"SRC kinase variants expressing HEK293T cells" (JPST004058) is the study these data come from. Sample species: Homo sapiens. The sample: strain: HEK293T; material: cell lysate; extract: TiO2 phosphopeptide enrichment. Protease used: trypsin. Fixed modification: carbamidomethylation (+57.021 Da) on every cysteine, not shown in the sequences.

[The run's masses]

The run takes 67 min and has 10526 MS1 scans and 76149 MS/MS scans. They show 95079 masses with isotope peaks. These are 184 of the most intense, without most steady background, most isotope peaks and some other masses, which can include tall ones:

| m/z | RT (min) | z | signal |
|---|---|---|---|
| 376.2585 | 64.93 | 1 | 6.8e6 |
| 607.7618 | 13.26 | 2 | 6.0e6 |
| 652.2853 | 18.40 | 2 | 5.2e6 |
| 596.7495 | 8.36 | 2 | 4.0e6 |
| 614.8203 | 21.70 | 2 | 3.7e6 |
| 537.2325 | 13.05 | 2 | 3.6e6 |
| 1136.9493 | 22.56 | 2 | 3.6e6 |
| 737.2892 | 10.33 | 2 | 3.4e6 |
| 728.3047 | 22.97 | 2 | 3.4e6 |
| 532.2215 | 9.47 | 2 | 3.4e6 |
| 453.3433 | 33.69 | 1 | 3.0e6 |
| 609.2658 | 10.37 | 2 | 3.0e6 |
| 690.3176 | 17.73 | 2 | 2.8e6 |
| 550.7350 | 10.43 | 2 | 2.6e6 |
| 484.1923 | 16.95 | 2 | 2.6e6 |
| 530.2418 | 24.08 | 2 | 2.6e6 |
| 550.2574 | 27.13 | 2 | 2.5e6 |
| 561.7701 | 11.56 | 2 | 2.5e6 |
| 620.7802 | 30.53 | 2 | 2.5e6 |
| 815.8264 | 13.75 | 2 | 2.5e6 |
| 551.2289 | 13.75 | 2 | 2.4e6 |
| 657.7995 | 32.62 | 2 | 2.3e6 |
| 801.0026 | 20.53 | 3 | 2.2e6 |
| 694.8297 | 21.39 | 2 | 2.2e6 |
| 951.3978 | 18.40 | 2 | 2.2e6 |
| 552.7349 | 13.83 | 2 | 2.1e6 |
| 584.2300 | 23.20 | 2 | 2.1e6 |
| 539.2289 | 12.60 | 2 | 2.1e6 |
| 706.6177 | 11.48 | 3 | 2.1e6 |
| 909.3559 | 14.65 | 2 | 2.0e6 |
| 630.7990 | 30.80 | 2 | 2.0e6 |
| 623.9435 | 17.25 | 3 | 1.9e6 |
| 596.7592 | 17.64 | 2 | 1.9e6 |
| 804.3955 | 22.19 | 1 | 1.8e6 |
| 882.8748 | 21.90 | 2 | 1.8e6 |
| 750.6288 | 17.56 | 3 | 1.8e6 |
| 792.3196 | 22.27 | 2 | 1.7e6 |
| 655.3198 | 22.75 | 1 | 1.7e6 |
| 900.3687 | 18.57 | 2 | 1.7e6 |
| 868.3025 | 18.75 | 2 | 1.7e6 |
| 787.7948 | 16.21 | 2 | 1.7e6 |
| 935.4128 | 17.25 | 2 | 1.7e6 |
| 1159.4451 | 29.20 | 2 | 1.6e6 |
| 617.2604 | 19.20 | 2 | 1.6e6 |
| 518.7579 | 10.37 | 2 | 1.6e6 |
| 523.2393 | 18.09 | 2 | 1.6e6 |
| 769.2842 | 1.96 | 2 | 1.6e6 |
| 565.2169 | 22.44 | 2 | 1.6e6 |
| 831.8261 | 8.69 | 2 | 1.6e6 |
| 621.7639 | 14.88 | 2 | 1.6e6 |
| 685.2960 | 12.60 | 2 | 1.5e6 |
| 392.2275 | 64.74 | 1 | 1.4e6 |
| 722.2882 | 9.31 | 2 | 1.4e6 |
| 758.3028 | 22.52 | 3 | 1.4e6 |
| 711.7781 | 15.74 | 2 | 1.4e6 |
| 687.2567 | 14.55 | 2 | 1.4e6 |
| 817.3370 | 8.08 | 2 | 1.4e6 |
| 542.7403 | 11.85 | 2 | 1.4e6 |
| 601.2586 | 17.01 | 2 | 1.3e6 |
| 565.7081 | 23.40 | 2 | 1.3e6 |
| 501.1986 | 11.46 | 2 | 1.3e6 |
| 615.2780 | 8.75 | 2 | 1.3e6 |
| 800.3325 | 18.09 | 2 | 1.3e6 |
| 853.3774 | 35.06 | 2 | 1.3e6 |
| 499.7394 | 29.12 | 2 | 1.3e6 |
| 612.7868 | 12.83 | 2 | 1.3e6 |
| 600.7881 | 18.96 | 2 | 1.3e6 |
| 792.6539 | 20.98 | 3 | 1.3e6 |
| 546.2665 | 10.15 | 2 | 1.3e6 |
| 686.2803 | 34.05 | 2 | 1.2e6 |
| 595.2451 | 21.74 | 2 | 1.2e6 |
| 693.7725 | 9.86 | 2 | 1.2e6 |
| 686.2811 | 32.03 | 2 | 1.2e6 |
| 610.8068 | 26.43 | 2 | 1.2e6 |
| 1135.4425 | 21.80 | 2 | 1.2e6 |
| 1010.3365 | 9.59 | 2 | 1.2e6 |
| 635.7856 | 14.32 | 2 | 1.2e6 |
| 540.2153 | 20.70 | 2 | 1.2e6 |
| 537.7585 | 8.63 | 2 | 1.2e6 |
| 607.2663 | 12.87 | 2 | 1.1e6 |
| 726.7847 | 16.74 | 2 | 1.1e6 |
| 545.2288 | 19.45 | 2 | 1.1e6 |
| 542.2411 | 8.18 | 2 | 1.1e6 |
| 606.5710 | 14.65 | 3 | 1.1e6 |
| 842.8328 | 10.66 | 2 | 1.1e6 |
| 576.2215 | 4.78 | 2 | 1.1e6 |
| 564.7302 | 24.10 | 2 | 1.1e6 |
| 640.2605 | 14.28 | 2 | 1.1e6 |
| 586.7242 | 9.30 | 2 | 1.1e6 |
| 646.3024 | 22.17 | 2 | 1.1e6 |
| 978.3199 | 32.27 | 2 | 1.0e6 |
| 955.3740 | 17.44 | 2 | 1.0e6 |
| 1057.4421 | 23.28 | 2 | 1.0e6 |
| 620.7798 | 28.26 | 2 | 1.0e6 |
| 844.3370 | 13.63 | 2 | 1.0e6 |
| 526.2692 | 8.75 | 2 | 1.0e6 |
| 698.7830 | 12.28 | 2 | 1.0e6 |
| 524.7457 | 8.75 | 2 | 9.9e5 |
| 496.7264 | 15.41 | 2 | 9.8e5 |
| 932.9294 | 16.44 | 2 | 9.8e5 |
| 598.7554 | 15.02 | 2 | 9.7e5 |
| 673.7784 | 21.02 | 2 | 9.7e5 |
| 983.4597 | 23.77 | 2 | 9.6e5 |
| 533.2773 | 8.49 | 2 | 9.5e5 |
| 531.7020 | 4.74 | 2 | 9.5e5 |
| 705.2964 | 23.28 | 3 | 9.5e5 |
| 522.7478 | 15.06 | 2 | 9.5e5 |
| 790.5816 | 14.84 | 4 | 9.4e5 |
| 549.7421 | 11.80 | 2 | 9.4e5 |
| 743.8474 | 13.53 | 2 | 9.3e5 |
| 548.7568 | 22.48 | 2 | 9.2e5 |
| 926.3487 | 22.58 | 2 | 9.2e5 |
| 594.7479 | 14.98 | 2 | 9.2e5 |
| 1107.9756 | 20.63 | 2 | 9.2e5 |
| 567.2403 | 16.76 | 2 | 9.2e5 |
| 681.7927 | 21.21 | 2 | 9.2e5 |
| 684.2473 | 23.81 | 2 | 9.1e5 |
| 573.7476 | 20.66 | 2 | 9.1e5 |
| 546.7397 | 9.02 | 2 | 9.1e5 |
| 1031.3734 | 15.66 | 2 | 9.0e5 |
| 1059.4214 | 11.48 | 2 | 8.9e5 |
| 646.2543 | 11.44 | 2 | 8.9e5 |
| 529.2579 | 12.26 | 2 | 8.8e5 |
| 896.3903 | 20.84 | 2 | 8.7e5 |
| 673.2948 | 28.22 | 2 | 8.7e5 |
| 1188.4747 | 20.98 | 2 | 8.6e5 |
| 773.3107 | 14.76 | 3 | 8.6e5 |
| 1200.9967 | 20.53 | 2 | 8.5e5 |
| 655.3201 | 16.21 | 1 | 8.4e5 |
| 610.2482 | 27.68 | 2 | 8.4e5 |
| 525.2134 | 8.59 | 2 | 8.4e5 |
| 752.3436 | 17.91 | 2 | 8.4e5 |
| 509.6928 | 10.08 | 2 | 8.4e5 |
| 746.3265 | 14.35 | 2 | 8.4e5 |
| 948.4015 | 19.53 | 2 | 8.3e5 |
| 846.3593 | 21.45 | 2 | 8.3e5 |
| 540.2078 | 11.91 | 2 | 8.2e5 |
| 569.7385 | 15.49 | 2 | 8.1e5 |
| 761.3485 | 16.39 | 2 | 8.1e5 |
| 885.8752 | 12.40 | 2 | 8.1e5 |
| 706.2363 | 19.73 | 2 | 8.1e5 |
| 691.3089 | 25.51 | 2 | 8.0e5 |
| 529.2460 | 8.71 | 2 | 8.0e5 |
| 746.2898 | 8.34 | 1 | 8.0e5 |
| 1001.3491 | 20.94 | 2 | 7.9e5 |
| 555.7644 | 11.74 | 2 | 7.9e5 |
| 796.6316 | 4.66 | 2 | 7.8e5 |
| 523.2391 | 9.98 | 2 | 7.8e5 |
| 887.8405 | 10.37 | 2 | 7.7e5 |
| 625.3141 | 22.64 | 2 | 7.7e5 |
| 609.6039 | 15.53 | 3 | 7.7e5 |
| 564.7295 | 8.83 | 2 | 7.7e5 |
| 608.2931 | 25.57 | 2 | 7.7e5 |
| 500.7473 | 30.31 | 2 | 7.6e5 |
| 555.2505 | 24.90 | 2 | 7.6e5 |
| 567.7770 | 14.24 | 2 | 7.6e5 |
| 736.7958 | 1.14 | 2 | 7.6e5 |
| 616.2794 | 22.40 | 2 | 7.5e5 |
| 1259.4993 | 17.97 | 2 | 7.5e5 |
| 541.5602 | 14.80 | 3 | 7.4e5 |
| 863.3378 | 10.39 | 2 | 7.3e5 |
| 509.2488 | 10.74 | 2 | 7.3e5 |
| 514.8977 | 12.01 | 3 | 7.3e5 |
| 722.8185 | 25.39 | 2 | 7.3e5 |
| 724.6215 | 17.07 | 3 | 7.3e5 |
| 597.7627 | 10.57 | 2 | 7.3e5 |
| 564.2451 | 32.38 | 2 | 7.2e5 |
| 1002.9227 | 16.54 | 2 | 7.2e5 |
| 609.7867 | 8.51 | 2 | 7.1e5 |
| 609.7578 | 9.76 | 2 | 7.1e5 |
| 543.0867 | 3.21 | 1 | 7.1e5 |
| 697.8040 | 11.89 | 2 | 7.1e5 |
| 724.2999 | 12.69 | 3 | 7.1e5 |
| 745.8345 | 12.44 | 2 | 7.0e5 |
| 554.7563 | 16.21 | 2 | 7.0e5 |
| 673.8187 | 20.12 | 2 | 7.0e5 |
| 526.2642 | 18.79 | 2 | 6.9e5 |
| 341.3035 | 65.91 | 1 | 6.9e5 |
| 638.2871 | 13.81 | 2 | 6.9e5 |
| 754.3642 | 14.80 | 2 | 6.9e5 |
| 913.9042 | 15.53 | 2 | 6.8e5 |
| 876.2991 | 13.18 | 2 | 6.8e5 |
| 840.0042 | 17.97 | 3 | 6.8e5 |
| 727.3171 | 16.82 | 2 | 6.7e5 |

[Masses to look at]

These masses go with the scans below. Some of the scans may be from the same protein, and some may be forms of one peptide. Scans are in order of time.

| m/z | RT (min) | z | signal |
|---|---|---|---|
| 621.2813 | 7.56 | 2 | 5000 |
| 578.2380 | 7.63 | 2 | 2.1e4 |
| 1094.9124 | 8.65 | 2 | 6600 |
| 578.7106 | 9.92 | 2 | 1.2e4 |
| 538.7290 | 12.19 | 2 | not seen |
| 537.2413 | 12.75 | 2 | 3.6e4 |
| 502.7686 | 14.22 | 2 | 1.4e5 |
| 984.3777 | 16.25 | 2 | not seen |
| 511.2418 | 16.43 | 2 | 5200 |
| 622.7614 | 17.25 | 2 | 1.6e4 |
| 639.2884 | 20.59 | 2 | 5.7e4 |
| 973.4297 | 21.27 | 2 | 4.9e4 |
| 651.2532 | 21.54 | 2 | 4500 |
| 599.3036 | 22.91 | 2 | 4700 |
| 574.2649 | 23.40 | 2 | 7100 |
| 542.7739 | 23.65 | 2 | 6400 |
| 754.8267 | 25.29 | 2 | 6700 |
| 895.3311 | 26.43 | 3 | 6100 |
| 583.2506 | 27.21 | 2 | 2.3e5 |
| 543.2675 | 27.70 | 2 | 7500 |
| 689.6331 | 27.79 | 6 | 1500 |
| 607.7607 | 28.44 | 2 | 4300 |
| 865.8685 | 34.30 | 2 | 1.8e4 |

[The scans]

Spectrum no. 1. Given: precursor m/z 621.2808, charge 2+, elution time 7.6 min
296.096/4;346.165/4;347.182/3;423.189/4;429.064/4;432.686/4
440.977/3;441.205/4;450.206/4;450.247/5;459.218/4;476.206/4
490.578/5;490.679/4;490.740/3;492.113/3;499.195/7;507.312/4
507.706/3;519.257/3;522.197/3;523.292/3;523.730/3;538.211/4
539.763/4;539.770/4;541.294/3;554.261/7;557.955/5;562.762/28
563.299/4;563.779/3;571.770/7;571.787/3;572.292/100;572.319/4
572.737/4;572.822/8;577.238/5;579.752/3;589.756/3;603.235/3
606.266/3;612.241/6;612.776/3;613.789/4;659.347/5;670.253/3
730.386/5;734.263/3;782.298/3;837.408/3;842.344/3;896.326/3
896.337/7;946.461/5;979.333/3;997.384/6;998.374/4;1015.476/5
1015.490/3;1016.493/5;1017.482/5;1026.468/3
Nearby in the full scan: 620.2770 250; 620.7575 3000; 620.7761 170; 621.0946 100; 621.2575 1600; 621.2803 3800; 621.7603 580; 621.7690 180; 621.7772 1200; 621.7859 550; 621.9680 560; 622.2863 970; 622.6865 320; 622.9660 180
Marked peaks:
ion	m/z
y5	572.319
y6	659.347
y7	730.386
y9	946.461
b2	296.096
b6	670.253
y10-H3PO4	1015.476
prec-H3PO4^2+	572.292
prec-NH3^2+	612.776
Putative peptide: KS[Phospho]SEASPTAQR (confidence 0.95)
Source protein: BRCA1-associated protein (BRAP, Q7Z569)

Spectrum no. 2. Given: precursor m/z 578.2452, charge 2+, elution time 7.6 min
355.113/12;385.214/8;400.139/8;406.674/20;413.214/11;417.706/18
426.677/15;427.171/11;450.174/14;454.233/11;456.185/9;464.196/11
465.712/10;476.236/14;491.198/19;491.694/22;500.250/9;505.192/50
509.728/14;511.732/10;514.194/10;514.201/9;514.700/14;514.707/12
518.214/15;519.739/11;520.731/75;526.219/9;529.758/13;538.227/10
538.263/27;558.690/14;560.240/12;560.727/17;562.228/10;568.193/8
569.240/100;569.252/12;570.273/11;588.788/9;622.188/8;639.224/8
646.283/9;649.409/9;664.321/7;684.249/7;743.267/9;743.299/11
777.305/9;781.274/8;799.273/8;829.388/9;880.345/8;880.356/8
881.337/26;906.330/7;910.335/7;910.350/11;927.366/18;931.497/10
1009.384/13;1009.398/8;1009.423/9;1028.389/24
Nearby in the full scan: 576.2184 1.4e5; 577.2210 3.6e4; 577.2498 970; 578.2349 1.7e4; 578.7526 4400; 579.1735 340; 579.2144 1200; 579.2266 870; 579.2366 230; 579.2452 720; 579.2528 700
Marked peaks:
ion	m/z
y3	413.214
y5^2+	406.674
y6	927.366
y6^2+	464.196
y7^2+	520.731
b4	500.250
b5	743.267
b6	880.345
b7	1009.384
b7^2+	505.192
y4-NH3	639.224
y6-NH3	910.350
y7-H2O^2+	511.732
prec-H2O^2+	569.240
Putative peptide: DIDRY[Phospho]HEK (confidence 0.99)
Source protein: Tetratricopeptide repeat protein 14 (TTC14, Q96N46)

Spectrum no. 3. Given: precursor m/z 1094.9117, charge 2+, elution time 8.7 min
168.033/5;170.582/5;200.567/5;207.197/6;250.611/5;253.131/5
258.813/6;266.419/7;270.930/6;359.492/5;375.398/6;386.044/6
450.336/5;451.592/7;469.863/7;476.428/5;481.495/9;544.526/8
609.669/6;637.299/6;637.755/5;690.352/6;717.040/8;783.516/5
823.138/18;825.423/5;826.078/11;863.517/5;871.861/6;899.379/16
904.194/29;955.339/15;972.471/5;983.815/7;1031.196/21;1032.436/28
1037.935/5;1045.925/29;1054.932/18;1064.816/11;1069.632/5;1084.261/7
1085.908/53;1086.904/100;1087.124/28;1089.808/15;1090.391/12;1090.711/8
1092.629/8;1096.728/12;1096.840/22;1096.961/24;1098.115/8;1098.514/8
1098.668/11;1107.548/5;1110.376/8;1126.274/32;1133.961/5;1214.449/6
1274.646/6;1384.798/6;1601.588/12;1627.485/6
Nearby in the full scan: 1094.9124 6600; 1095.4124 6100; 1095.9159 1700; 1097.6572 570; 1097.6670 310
Marked peaks:
ion	m/z
y8	955.339
y15	1601.588
b10	1032.436
b9-H2O	899.379
prec-H3PO4^2+	1045.925
prec-H2O^2+	1085.908
Putative peptide: ENQSEGKGSDSDS[Phospho]EGDNPEK (confidence 0.50); ENQSEGKGSDS[Phospho]DSEGDNPEK (confidence 0.05); another sequence or form (confidence 0.45)
Localization is not certain.
Source protein: Vacuolar protein sorting-associated protein 4A (VPS4A, Q9UN37), if the peptide is right

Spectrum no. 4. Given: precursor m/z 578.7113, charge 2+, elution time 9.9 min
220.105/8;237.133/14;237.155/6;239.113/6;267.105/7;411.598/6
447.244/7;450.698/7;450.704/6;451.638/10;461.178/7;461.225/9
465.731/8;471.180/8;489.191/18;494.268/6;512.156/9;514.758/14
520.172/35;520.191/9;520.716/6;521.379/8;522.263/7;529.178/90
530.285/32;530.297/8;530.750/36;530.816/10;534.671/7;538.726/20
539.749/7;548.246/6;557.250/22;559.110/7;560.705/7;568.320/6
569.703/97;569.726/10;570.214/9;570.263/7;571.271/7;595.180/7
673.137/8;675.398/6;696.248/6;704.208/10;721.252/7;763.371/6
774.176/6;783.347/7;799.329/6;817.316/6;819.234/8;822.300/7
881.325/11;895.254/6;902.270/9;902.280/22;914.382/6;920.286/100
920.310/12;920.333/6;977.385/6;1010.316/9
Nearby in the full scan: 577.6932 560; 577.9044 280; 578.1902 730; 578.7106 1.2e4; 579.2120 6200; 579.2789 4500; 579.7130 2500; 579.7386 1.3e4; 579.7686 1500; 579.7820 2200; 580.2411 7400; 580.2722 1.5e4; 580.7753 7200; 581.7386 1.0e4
Marked peaks:
ion	m/z
y3	461.178
y4	704.208
y5	819.234
y6	920.286
y7^2+	529.178
b2	237.133
b5	696.248
b7	1010.316
y6-H2O	902.270
y6-H2O^2+	451.638
y7-H2O^2+	520.172
prec-H2O^2+	569.703
internal HT	239.113
Putative peptide: VHTDY[Phospho]Y[Phospho]AK (confidence 0.99)
Source protein: RNA polymerase II subunit A C-terminal domain phosphatase (CTDP1, Q9Y5B0)

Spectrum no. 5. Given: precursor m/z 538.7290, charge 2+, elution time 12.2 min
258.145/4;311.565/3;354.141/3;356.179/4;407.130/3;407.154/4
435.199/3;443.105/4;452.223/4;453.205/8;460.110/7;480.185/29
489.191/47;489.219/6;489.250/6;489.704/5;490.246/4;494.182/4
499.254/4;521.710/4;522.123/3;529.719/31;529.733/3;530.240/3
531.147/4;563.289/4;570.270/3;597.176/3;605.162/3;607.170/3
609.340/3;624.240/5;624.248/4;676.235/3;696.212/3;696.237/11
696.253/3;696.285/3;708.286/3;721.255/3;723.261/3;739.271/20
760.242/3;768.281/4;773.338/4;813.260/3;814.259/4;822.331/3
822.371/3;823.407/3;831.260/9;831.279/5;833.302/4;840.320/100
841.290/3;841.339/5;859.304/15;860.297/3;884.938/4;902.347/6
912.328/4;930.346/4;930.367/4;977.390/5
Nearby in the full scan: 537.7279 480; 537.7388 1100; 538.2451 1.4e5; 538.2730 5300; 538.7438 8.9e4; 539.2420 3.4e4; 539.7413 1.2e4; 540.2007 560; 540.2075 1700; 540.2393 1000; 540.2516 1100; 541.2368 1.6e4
Compared with scan 4, the neutral mass is about 79.96 Da lighter. Recurring here: scan 4's b5. Moved by the same mass, divided by the ion's charge: scan 4's b7 to 930.346, y4 to 624.240, y5 to 739.271, y6 to 840.320, y7^2+ to 489.191.
Marked peaks:
ion	m/z
y4	624.240
y5	739.271
y6	840.320
y7	977.390
y7^2+	489.191
b4	453.205
b5	696.237
b6	859.304
b7	930.346
y5-H2O	721.255
y7-H2O^2+	480.185
b4-H2O	435.199
b6-H2O	841.290
b7-H2O	912.328
a7	902.347
prec-H2O^2+	529.719
internal HTD	354.141
internal TDY[Phospho]	460.110
Putative peptide: VHTDY[Phospho]YAK (confidence 0.90); VHTDYY[Phospho]AK (confidence 0.10)
Localization is not certain.
Source protein: RNA polymerase II subunit A C-terminal domain phosphatase (CTDP1, Q9Y5B0)

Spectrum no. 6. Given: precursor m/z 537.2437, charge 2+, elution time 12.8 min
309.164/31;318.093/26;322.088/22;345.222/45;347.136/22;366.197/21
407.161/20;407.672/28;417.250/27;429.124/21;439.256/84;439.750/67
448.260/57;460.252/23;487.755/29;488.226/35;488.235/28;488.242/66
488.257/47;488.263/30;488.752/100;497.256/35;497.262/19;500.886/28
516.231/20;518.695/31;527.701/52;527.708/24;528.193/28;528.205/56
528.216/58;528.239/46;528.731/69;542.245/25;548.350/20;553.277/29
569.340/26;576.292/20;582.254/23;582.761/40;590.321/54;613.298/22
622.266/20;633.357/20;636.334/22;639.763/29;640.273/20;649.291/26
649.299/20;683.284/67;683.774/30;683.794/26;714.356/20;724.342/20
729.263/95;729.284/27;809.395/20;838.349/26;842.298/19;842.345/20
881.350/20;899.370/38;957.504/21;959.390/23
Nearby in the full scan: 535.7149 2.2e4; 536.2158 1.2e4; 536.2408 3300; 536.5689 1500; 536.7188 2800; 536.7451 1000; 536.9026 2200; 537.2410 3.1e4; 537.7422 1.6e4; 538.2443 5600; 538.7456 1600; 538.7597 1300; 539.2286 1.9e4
Marked peaks:
ion	m/z
y3	345.222
y4	460.252
y6^2+	366.197
b5	729.263
b6	842.345
b7	899.370
y6-NH3	714.356
b7-H2O	881.350
prec-H3PO4^2+	488.257
prec-H2O^2+	528.239
prec-NH3^2+	528.731
Putative peptide: VY[Phospho]RDDIGR (confidence 0.99)
Source protein: AP-2 complex subunit mu (AP2M1, Q96CW1)

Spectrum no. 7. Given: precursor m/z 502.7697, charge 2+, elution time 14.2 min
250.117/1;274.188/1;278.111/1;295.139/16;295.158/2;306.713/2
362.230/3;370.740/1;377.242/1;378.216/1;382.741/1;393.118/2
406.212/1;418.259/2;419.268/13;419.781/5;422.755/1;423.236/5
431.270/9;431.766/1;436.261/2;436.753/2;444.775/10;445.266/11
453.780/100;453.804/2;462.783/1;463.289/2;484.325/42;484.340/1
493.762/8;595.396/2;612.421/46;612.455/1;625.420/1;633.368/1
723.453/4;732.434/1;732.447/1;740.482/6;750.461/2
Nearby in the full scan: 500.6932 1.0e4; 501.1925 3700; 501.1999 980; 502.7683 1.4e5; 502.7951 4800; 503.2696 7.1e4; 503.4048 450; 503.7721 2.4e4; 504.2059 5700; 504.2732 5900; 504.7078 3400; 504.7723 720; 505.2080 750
Marked peaks:
ion	m/z
y2	274.188
y4	484.325
y5	612.421
y5^2+	306.713
y6	740.482
y6^2+	370.740
y7^2+	419.268
b3	393.118
y5-NH3	595.396
y6-NH3	723.453
y6-NH3^2+	362.230
b3-H3PO4	295.139
b4-H3PO4	423.236
b6-H3PO4	633.368
prec-H3PO4^2+	453.780
prec-H2O^2+	493.762
Putative peptide: S[Phospho]PQKPIVR (confidence 0.99)
Source protein: Serine/threonine-protein kinase B-raf (BRAF, P15056)

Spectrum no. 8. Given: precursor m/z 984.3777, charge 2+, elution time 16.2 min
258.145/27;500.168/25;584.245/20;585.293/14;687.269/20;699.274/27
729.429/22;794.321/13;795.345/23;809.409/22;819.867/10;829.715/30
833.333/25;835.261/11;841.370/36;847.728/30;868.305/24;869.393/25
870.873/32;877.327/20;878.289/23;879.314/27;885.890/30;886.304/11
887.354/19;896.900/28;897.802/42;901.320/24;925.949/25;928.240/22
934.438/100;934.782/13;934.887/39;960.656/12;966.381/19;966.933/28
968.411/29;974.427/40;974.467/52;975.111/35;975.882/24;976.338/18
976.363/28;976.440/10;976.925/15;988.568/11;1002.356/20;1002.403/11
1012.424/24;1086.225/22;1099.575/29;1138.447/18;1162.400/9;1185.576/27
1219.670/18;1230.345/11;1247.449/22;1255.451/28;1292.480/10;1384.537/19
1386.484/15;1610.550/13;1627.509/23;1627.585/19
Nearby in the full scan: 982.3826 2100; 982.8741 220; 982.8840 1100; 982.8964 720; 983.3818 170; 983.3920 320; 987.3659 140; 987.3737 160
Marked peaks:
ion	m/z
y6	794.321
y8	966.381
y10	1255.451
y12	1627.509
y13^2+	878.289
b4	584.245
b7	1002.356
y2-H2O	258.145
Putative peptide: IVQY[Phospho]ECEGDTCQEEK (confidence 0.90)
Source protein: BRCA1-associated protein (BRAP, Q7Z569)

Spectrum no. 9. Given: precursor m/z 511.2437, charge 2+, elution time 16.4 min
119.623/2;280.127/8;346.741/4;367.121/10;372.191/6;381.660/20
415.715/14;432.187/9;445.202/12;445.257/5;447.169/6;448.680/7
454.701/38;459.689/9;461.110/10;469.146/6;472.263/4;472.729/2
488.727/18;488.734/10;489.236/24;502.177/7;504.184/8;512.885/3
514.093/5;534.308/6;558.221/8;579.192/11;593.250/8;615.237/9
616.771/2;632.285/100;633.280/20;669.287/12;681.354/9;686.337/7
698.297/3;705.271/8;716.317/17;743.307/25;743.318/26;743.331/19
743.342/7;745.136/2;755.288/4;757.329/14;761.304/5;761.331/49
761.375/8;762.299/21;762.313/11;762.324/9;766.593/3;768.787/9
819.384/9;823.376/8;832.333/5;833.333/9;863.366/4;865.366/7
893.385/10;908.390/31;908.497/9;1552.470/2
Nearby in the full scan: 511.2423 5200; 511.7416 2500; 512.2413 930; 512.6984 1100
Marked peaks: no assignments
Putative peptide: unidentified

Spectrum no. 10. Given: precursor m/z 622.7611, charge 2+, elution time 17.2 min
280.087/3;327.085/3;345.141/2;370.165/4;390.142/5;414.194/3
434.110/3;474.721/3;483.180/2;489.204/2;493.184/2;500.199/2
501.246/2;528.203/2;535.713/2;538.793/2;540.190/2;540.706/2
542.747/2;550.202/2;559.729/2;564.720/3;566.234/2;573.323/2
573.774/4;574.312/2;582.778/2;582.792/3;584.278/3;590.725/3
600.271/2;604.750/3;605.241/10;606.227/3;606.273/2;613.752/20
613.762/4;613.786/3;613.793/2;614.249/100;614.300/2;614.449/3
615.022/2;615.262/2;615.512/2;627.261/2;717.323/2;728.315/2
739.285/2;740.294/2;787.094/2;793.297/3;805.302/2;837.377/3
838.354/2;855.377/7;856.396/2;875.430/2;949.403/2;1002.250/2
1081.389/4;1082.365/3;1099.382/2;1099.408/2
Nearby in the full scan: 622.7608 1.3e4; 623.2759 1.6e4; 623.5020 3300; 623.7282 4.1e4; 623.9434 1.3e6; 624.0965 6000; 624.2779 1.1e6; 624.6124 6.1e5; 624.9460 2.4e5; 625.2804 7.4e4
Marked peaks:
ion	m/z
y2	390.142
y3	489.204
y5	717.323
b3	528.203
b4	627.261
b6	855.377
y6-NH3	856.396
y7-NH3	1099.408
b5-NH3	739.285
b6-H2O	837.377
b6-NH3	838.354
b7-NH3	1081.389
b7-H2O^2+	540.706
a3	500.199
prec-H3PO4^2+	573.774
prec-H2O^2+	613.752
prec-NH3^2+	614.249
Putative peptide: QY[Phospho]RVEVY[Phospho]K (confidence 0.99)
Source protein: DNA mismatch repair protein Msh2 (MSH2, P43246)

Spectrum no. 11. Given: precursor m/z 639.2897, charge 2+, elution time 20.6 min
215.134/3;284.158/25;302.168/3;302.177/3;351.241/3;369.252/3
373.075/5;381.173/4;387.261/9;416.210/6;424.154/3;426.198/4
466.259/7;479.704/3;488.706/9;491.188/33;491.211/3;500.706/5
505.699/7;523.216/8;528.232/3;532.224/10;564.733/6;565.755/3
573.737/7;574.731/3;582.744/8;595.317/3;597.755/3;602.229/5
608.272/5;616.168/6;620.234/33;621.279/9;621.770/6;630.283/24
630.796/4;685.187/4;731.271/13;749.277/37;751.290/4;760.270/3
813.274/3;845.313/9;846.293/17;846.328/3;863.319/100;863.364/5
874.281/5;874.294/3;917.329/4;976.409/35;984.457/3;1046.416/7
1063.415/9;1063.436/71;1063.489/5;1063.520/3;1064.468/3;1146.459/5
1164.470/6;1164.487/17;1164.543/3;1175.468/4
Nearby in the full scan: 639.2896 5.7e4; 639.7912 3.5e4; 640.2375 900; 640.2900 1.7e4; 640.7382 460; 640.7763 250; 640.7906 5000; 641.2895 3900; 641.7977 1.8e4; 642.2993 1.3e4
Marked peaks:
ion	m/z
y3	491.188
y4	620.234
y5	749.277
y6	863.319
y7	976.409
y7^2+	488.706
y8	1063.436
y8^2+	532.224
y9	1164.487
y9^2+	582.744
b3	302.168
y4-H2O	602.229
y5-H2O	731.271
y6-H2O	845.313
y6-NH3	846.293
y7-H2O^2+	479.704
y8-NH3	1046.416
y8-H2O^2+	523.216
y9-H2O	1146.459
y9-H2O^2+	573.737
b3-H2O	284.158
prec-H2O^2+	630.283
internal NEEY[Phospho]	616.168
Putative peptide: LTSLNEEY[Phospho]TK (confidence 0.99)
Source protein: DNA mismatch repair protein Msh2 (MSH2, P43246)

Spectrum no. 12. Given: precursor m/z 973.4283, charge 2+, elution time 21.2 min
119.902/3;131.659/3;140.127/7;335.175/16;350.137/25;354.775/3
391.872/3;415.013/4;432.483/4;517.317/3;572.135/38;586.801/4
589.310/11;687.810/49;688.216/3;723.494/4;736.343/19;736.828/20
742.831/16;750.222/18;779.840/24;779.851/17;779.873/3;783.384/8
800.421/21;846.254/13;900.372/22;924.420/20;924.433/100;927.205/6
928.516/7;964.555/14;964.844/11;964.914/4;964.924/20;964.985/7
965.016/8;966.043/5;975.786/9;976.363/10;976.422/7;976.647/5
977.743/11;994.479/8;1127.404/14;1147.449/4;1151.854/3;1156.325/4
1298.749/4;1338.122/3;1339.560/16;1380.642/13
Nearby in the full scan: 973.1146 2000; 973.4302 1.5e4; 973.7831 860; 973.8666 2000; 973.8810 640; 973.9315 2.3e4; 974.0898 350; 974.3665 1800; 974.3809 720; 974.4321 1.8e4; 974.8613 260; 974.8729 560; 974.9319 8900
Marked peaks:
ion	m/z
y8	800.421
y9	928.516
y12	1339.560
b17^2+	900.372
y8-NH3	783.384
prec-H3PO4^2+	924.433
prec-NH3^2+	964.914
internal YEG	350.137
Putative peptide: VAYEGSDS[Phospho]EKGEGAEPLK (confidence 0.30); VAYEGS[Phospho]DSEKGEGAEPLK (confidence 0.15); VAY[Phospho]EGSDSEKGEGAEPLK (confidence 0.10); another sequence or form (confidence 0.45)
Localization is not certain.
Source protein: Endonuclease III-like protein 1 (NTHL1, P78549), if the peptide is right

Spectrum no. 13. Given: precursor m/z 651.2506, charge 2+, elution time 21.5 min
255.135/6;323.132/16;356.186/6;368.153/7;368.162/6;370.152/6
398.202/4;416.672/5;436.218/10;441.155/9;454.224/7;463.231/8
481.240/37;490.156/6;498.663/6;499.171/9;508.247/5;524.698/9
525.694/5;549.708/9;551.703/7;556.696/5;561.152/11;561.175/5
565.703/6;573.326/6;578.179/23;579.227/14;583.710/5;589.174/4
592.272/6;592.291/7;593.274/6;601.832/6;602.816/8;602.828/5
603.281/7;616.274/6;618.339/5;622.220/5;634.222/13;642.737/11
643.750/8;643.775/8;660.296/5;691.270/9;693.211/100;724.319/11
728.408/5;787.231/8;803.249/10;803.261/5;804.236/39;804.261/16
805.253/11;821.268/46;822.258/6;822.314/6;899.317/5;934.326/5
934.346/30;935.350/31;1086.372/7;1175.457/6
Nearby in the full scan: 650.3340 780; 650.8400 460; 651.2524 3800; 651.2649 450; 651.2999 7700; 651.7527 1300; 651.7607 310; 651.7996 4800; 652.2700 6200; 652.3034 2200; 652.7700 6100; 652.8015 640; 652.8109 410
Marked peaks:
ion	m/z
y3	578.179
y4	693.211
y5	821.268
y6	934.346
y7^2+	524.698
b4	368.153
b5	481.240
b7	724.319
y3-NH3	561.152
y5-H2O	803.249
y5-NH3	804.236
y8-NH3^2+	551.703
b5-H2O	463.231
b6-NH3	592.272
prec-NH3^2+	642.737
y6 iso1	935.350
Putative peptide: [Gln->pyro-Glu]-QAANLQDCY[Phospho]R (confidence 0.99)
Source protein: DNA mismatch repair protein Msh2 (MSH2, P43246)

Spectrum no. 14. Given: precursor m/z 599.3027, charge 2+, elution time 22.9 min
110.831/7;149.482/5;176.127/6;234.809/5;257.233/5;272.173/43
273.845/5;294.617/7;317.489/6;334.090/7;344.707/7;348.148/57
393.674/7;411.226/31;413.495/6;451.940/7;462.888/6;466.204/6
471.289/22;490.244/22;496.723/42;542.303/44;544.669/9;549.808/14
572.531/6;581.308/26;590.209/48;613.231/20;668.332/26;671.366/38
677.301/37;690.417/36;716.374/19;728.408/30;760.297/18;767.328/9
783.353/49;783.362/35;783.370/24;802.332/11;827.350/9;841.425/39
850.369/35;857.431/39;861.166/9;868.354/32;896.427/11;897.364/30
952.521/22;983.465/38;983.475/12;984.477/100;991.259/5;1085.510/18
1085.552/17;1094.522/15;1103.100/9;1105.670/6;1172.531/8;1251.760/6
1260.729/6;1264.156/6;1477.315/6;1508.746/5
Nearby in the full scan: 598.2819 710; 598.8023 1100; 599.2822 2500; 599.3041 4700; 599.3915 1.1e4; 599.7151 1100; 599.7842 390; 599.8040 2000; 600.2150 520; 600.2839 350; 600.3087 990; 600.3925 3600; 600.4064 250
Compared with scan 11, the neutral mass is about 79.97 Da lighter. Moved by the same mass: scan 11's y6 to 783.353, y7 to 896.427, y8 to 983.465.
Marked peaks:
ion	m/z
y3	411.226
y6	783.353
y7	896.427
y8	983.465
Putative peptide: LTSLNEEYTK (confidence 0.90)
Source protein: DNA mismatch repair protein Msh2 (MSH2, P43246)

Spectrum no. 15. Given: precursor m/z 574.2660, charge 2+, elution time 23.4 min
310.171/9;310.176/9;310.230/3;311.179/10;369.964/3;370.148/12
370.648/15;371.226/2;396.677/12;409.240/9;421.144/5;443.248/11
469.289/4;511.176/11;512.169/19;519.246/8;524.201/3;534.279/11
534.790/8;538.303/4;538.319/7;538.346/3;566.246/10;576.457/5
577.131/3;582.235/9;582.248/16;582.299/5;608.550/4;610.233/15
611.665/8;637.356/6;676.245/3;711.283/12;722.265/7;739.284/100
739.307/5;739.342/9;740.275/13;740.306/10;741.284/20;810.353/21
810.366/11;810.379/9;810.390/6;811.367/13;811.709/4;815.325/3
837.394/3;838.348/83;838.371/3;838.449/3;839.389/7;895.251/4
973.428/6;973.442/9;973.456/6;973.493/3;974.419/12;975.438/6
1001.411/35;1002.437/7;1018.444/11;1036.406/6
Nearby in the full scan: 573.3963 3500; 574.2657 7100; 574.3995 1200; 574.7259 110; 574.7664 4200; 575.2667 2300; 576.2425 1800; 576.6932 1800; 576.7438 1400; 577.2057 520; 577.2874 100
Marked peaks:
ion	m/z
y2	310.176
y3	409.240
y5	637.356
b3	511.176
b4	610.233
b5	739.284
b5^2+	370.148
b6	838.348
b7	1001.411
b5-NH3	722.265
a4	582.248
a5	711.283
a6	810.353
Putative peptide: [Gln->pyro-Glu]-QY[Phospho]RVEVYK (confidence 0.90)
Source protein: DNA mismatch repair protein Msh2 (MSH2, P43246)

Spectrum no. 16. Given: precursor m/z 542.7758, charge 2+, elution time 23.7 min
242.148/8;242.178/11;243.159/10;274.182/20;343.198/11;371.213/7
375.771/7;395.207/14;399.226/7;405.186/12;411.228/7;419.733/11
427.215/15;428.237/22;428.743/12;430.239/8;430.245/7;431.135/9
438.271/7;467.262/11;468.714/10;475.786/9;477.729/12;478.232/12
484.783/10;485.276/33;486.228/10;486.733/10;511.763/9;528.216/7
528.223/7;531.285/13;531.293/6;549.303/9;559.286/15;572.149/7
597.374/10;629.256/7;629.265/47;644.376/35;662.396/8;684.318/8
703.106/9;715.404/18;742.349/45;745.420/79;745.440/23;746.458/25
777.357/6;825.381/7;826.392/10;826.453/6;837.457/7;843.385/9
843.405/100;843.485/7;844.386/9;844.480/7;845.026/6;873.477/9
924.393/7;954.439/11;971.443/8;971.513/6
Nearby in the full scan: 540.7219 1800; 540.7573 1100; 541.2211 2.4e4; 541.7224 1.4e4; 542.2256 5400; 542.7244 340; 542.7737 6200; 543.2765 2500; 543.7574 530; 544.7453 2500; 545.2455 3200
Marked peaks:
ion	m/z
y2	274.182
y4	528.216
y5	629.265
y6	742.349
y7	843.405
y8	971.443
y8^2+	486.228
b2	242.148
b3	343.198
y4-H3PO4	430.239
y5-H3PO4	531.285
y6-H3PO4	644.376
y7-H3PO4	745.420
y7-H2O	825.381
y8-H3PO4	873.477
y8-NH3	954.439
b4-H2O	438.271
y8^2+ iso1	486.733
Putative peptide: IQTLTSS[Phospho]VR (confidence 0.80); IQTLTS[Phospho]SVR (confidence 0.20)
Localization is not certain.
Source protein: NADPH--cytochrome P450 reductase (POR, P16435)

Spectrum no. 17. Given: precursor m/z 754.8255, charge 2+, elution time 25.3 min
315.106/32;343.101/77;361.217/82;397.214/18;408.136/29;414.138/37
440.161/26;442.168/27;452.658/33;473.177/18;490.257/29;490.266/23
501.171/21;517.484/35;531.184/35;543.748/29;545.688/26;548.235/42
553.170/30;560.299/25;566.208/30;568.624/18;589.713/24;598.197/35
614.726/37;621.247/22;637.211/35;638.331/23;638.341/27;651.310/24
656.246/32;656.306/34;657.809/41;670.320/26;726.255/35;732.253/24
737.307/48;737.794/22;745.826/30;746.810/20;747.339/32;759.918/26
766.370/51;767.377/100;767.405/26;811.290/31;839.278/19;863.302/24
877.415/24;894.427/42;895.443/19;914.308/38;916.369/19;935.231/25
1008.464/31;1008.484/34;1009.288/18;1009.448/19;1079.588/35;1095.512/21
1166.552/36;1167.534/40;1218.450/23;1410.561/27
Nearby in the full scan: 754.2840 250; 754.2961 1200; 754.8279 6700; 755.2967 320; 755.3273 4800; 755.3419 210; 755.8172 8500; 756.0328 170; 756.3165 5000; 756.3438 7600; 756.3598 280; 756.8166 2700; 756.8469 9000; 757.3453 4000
Marked peaks:
ion	m/z
y3	361.217
y4	490.266
y6	766.370
y7	894.427
y8	1008.484
y9	1095.512
y10	1166.552
b2	343.101
b3	414.138
b4	501.171
y7-NH3	877.415
b5-NH3	598.197
b6-NH3	726.255
b10-NH3	1218.450
a2	315.106
a4	473.177
prec-H2O^2+	745.826
Putative peptide: VY[Phospho]ASNQEFESVR (confidence 0.99)
Source protein: Ubiquitin carboxyl-terminal hydrolase 47 (USP47, Q96K76)

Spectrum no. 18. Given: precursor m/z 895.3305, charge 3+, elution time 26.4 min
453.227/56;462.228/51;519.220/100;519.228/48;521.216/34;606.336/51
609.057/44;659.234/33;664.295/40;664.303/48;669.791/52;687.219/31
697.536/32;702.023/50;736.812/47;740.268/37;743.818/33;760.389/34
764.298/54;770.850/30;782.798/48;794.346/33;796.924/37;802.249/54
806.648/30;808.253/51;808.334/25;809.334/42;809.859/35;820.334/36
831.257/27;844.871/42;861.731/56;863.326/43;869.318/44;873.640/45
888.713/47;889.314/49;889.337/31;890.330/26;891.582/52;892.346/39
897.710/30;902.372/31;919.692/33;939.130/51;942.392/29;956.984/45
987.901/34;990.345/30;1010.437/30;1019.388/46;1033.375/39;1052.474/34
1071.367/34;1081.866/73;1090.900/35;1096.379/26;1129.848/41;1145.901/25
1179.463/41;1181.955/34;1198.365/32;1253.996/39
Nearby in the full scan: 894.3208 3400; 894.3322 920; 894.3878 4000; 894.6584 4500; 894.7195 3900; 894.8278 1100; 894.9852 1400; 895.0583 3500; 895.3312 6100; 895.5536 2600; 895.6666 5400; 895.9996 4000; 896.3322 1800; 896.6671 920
Marked peaks:
ion	m/z
y5	687.219
y9	1198.365
y18^2+	1096.379
y19^2+	1145.901
b5	606.336
b8^2+	462.228
b13^2+	743.818
b14^2+	808.334
b8-H2O^2+	453.227
b12-NH3^2+	669.791
prec-H2O^3+	889.337
Putative peptide: QQHVISTEEGDMMETNS[Phospho]T[Phospho]DDEK (confidence 0.35); QQHVISTEEGDMMET[Phospho]NST[Phospho]DDEK (confidence 0.25); QQHVISTEEGDMMET[Phospho]NS[Phospho]TDDEK (confidence 0.10); QQHVIS[Phospho]TEEGDMMET[Phospho]NSTDDEK (confidence 0.10); another sequence or form (confidence 0.20)
Localization is not certain.
Source protein: Histone deacetylase complex subunit SAP130 (SAP130, Q9H0E3), if the peptide is right

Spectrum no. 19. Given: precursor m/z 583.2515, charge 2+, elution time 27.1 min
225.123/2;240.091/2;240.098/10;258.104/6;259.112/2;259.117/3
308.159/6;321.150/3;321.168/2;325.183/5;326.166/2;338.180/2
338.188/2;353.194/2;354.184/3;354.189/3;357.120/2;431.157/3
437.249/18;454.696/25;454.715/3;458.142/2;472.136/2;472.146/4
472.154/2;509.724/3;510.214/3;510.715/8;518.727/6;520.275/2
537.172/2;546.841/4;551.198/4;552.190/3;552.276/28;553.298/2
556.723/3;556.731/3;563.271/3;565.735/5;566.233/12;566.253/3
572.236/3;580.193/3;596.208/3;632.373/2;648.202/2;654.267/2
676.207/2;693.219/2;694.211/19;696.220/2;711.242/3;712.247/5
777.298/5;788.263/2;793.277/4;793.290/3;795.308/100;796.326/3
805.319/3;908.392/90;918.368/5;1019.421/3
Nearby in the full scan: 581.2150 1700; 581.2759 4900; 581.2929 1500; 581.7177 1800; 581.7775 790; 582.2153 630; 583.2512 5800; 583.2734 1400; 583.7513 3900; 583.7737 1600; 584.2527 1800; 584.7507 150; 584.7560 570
Marked peaks:
ion	m/z
y2	338.180
y3	437.249
y4	552.276
y5	795.308
y6	908.392
y6^2+	454.696
y7^2+	518.727
b2	258.104
y2-NH3	321.150
y5-H2O	777.298
y7-NH3	1019.421
y7-H2O^2+	509.724
y7-NH3^2+	510.214
b2-H2O	240.098
b4-H2O	596.208
b5-H2O	711.242
internal IY[Phospho]	357.120
internal IY[Phospho]D	472.146
Putative peptide: EQIY[Phospho]DVYR (confidence 0.99)
Source protein: Eukaryotic initiation factor 4A-III (EIF4A3, P38919)

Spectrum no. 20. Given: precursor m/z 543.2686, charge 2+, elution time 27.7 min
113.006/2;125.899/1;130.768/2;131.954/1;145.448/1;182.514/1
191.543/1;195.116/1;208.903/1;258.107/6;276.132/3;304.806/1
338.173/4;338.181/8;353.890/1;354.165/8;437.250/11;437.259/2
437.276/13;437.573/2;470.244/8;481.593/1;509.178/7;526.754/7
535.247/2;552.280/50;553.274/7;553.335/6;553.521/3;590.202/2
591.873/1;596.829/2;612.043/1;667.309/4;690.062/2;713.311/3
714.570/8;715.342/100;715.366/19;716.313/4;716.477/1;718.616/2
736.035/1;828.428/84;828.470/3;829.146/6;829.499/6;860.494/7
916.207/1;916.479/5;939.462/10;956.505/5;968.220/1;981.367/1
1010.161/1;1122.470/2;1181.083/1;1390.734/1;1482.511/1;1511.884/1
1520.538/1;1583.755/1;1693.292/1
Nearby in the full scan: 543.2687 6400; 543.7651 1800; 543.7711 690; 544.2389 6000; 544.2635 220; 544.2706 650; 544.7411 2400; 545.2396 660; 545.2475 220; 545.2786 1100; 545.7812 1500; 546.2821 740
Compared with scan 19, this peptide measures about 79.97 Da lighter. Recurring here: that scan's b2, y2, y3 and y4. Shifted by that mass: scan 19's y5 to 715.342, y6 to 828.428.
Marked peaks:
ion	m/z
y2	338.181
y3	437.250
y4	552.280
y5	715.342
y6	828.428
b2	258.107
y4-NH3	535.247
y7-NH3	939.462
b3-NH3	354.165
Putative peptide: EQIYDVYR (confidence 0.99)
Source protein: Eukaryotic initiation factor 4A-III (EIF4A3, P38919)

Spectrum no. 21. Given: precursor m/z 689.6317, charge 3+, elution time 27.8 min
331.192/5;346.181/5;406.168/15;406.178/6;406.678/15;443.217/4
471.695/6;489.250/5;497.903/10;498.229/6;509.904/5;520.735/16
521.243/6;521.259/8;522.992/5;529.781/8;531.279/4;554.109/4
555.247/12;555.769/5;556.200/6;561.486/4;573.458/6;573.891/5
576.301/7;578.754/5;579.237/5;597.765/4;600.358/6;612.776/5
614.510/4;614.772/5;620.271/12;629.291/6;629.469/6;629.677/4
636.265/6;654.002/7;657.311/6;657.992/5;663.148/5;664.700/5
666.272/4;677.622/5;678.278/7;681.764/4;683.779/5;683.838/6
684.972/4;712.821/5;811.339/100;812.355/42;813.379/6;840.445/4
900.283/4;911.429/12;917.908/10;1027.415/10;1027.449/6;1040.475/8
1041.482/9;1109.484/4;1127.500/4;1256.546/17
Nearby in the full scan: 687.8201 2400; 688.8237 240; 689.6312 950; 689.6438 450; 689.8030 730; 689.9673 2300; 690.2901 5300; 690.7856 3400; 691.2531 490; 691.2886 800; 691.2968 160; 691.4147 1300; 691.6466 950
Marked peaks:
ion	m/z
y3	331.192
y7	811.339
y7^2+	406.178
y9	1027.415
y16^2+	917.908
b3	346.181
b7	812.355
b7^2+	406.678
b8	911.429
b9	1040.475
b9^2+	520.735
b10	1127.500
b11	1256.546
b13^2+	712.821
b10-H2O	1109.484
b10-H2O^2+	555.247
b9 iso1	1041.482
Putative peptide: TMIVHDDVESEPAMT[Phospho]PSK (confidence 0.90); TMIVHDDVESEPAMTPS[Phospho]K (confidence 0.10)
Localization is not certain.
Source protein: Mitogen-activated protein kinase kinase kinase kinase 4 (MAP4K4, O95819)

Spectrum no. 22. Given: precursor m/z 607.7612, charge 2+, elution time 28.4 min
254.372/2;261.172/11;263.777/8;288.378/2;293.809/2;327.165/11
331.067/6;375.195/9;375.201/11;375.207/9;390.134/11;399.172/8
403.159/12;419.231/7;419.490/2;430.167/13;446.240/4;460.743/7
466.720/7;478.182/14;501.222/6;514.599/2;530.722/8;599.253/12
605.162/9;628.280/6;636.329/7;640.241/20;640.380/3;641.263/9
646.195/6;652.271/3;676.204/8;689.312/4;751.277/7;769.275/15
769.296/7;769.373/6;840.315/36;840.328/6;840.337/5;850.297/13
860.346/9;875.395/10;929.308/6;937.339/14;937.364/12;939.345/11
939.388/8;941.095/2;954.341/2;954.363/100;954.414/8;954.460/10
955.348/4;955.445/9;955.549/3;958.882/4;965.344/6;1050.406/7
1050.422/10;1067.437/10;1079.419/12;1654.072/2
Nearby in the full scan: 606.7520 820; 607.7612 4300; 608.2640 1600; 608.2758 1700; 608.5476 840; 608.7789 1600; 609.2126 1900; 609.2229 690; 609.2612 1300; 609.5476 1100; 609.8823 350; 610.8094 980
Marked peaks:
ion	m/z
y4	640.241
y5	769.275
y6	840.315
y7	954.363
y8	1067.437
b3	375.201
b4	446.240
y5-H2O	751.277
y7-NH3	937.339
y8-NH3	1050.422
b8-H2O	1050.406
prec-NH3^2+	599.253
Putative peptide: FLNAESYY[Phospho]K (confidence 0.80); FLNAESY[Phospho]YK (confidence 0.20)
Localization is not certain.
Source protein: Tetratricopeptide repeat protein 14 (TTC14, Q96N46)

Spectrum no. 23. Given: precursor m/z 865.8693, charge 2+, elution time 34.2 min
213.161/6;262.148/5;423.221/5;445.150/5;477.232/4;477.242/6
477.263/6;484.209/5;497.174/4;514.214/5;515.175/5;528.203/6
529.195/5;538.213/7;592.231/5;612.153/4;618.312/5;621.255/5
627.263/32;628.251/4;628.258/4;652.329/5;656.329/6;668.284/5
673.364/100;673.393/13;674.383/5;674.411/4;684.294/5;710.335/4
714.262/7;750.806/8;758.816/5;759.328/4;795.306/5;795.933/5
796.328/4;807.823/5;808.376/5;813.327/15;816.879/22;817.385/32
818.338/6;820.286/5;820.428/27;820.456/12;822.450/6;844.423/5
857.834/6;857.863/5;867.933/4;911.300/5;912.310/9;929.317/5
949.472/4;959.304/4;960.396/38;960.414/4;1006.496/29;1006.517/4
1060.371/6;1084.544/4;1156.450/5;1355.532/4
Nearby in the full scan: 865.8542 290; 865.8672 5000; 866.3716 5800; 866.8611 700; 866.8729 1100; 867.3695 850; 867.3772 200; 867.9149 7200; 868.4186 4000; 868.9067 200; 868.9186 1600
Marked peaks:
ion	m/z
y2	262.148
y4	477.242
y6	673.364
y7	820.428
y8	949.472
y9	1006.496
y13^2+	758.816
b4	445.150
b5	612.153
b8	911.300
b12	1355.532
y6-NH3	656.329
y12-H3PO4^2+	652.329
y14-NH3^2+	807.823
b6-H3PO4	627.263
b7-H3PO4	684.294
b8-H3PO4	813.327
b9-H3PO4	960.396
prec-H3PO4^2+	816.879
prec-H3PO4^2+ iso1	817.385
Putative peptide: VDDDS[Phospho]LGEFPVTNSR (confidence 0.99)
Source protein: Zinc finger protein ubi-d4 (DPF2, Q92785)

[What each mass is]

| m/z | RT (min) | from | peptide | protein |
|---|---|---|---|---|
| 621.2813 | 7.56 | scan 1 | KS[Phospho]SEASPTAQR | BRAP |
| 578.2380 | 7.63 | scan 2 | DIDRY[Phospho]HEK | TTC14 |
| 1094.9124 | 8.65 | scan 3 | ENQSEGKGSDSDS[Phospho]EGDNPEK (uncertain) | VPS4A, if the peptide is right |
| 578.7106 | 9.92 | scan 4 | VHTDY[Phospho]Y[Phospho]AK | CTDP1 |
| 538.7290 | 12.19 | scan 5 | VHTDY[Phospho]YAK (site uncertain) | CTDP1 |
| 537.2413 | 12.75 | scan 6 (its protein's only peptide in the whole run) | VY[Phospho]RDDIGR | AP2M1 (rests on one peptide) |
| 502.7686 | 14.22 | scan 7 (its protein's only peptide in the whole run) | S[Phospho]PQKPIVR | BRAF (rests on one peptide) |
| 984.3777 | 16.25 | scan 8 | IVQY[Phospho]ECEGDTCQEEK | BRAP |
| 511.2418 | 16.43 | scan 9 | not assigned | - |
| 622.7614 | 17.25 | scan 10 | QY[Phospho]RVEVY[Phospho]K | MSH2 |
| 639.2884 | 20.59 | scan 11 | LTSLNEEY[Phospho]TK | MSH2 |
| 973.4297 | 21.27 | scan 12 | VAYEGSDS[Phospho]EKGEGAEPLK (only a guess) | NTHL1, if the peptide is right |
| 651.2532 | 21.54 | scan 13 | [Gln->pyro-Glu]-QAANLQDCY[Phospho]R | MSH2 |
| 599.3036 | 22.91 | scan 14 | LTSLNEEYTK | MSH2 |
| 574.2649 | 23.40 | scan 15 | [Gln->pyro-Glu]-QY[Phospho]RVEVYK | MSH2 |
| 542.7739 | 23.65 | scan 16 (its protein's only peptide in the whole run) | IQTLTSS[Phospho]VR (site uncertain) | POR (rests on one peptide) |
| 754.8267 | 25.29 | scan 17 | VY[Phospho]ASNQEFESVR | USP47 |
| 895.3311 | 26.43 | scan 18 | QQHVISTEEGDMMETNS[Phospho]T[Phospho]DDEK (only a guess) | SAP130, if the peptide is right |
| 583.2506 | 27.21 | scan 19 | EQIY[Phospho]DVYR | EIF4A3 |
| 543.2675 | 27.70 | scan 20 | EQIYDVYR | EIF4A3 |
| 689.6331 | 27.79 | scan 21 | TMIVHDDVESEPAMT[Phospho]PSK (site uncertain) | MAP4K4 |
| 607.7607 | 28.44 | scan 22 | FLNAESYY[Phospho]K (site uncertain) | TTC14 |
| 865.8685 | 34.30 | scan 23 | VDDDS[Phospho]LGEFPVTNSR | DPF2 |

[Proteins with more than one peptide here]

- Scans 1 and 8: 2 peptides of BRCA1-associated protein (BRAP, Q7Z569). These scans cover residues 92-102 and 386-400 of its 592 residues.
- Scans 2 and 22: 2 peptides of Tetratricopeptide repeat protein 14 (TTC14, Q96N46). These scans cover residues 195-202 and 398-406 of its 770 residues.
- Scans 10, 11, 13, 14 and 15: 3 peptides of DNA mismatch repair protein Msh2 (MSH2, P43246). These scans cover residues 97-104, 397-406 and 556-565 of its 934 residues.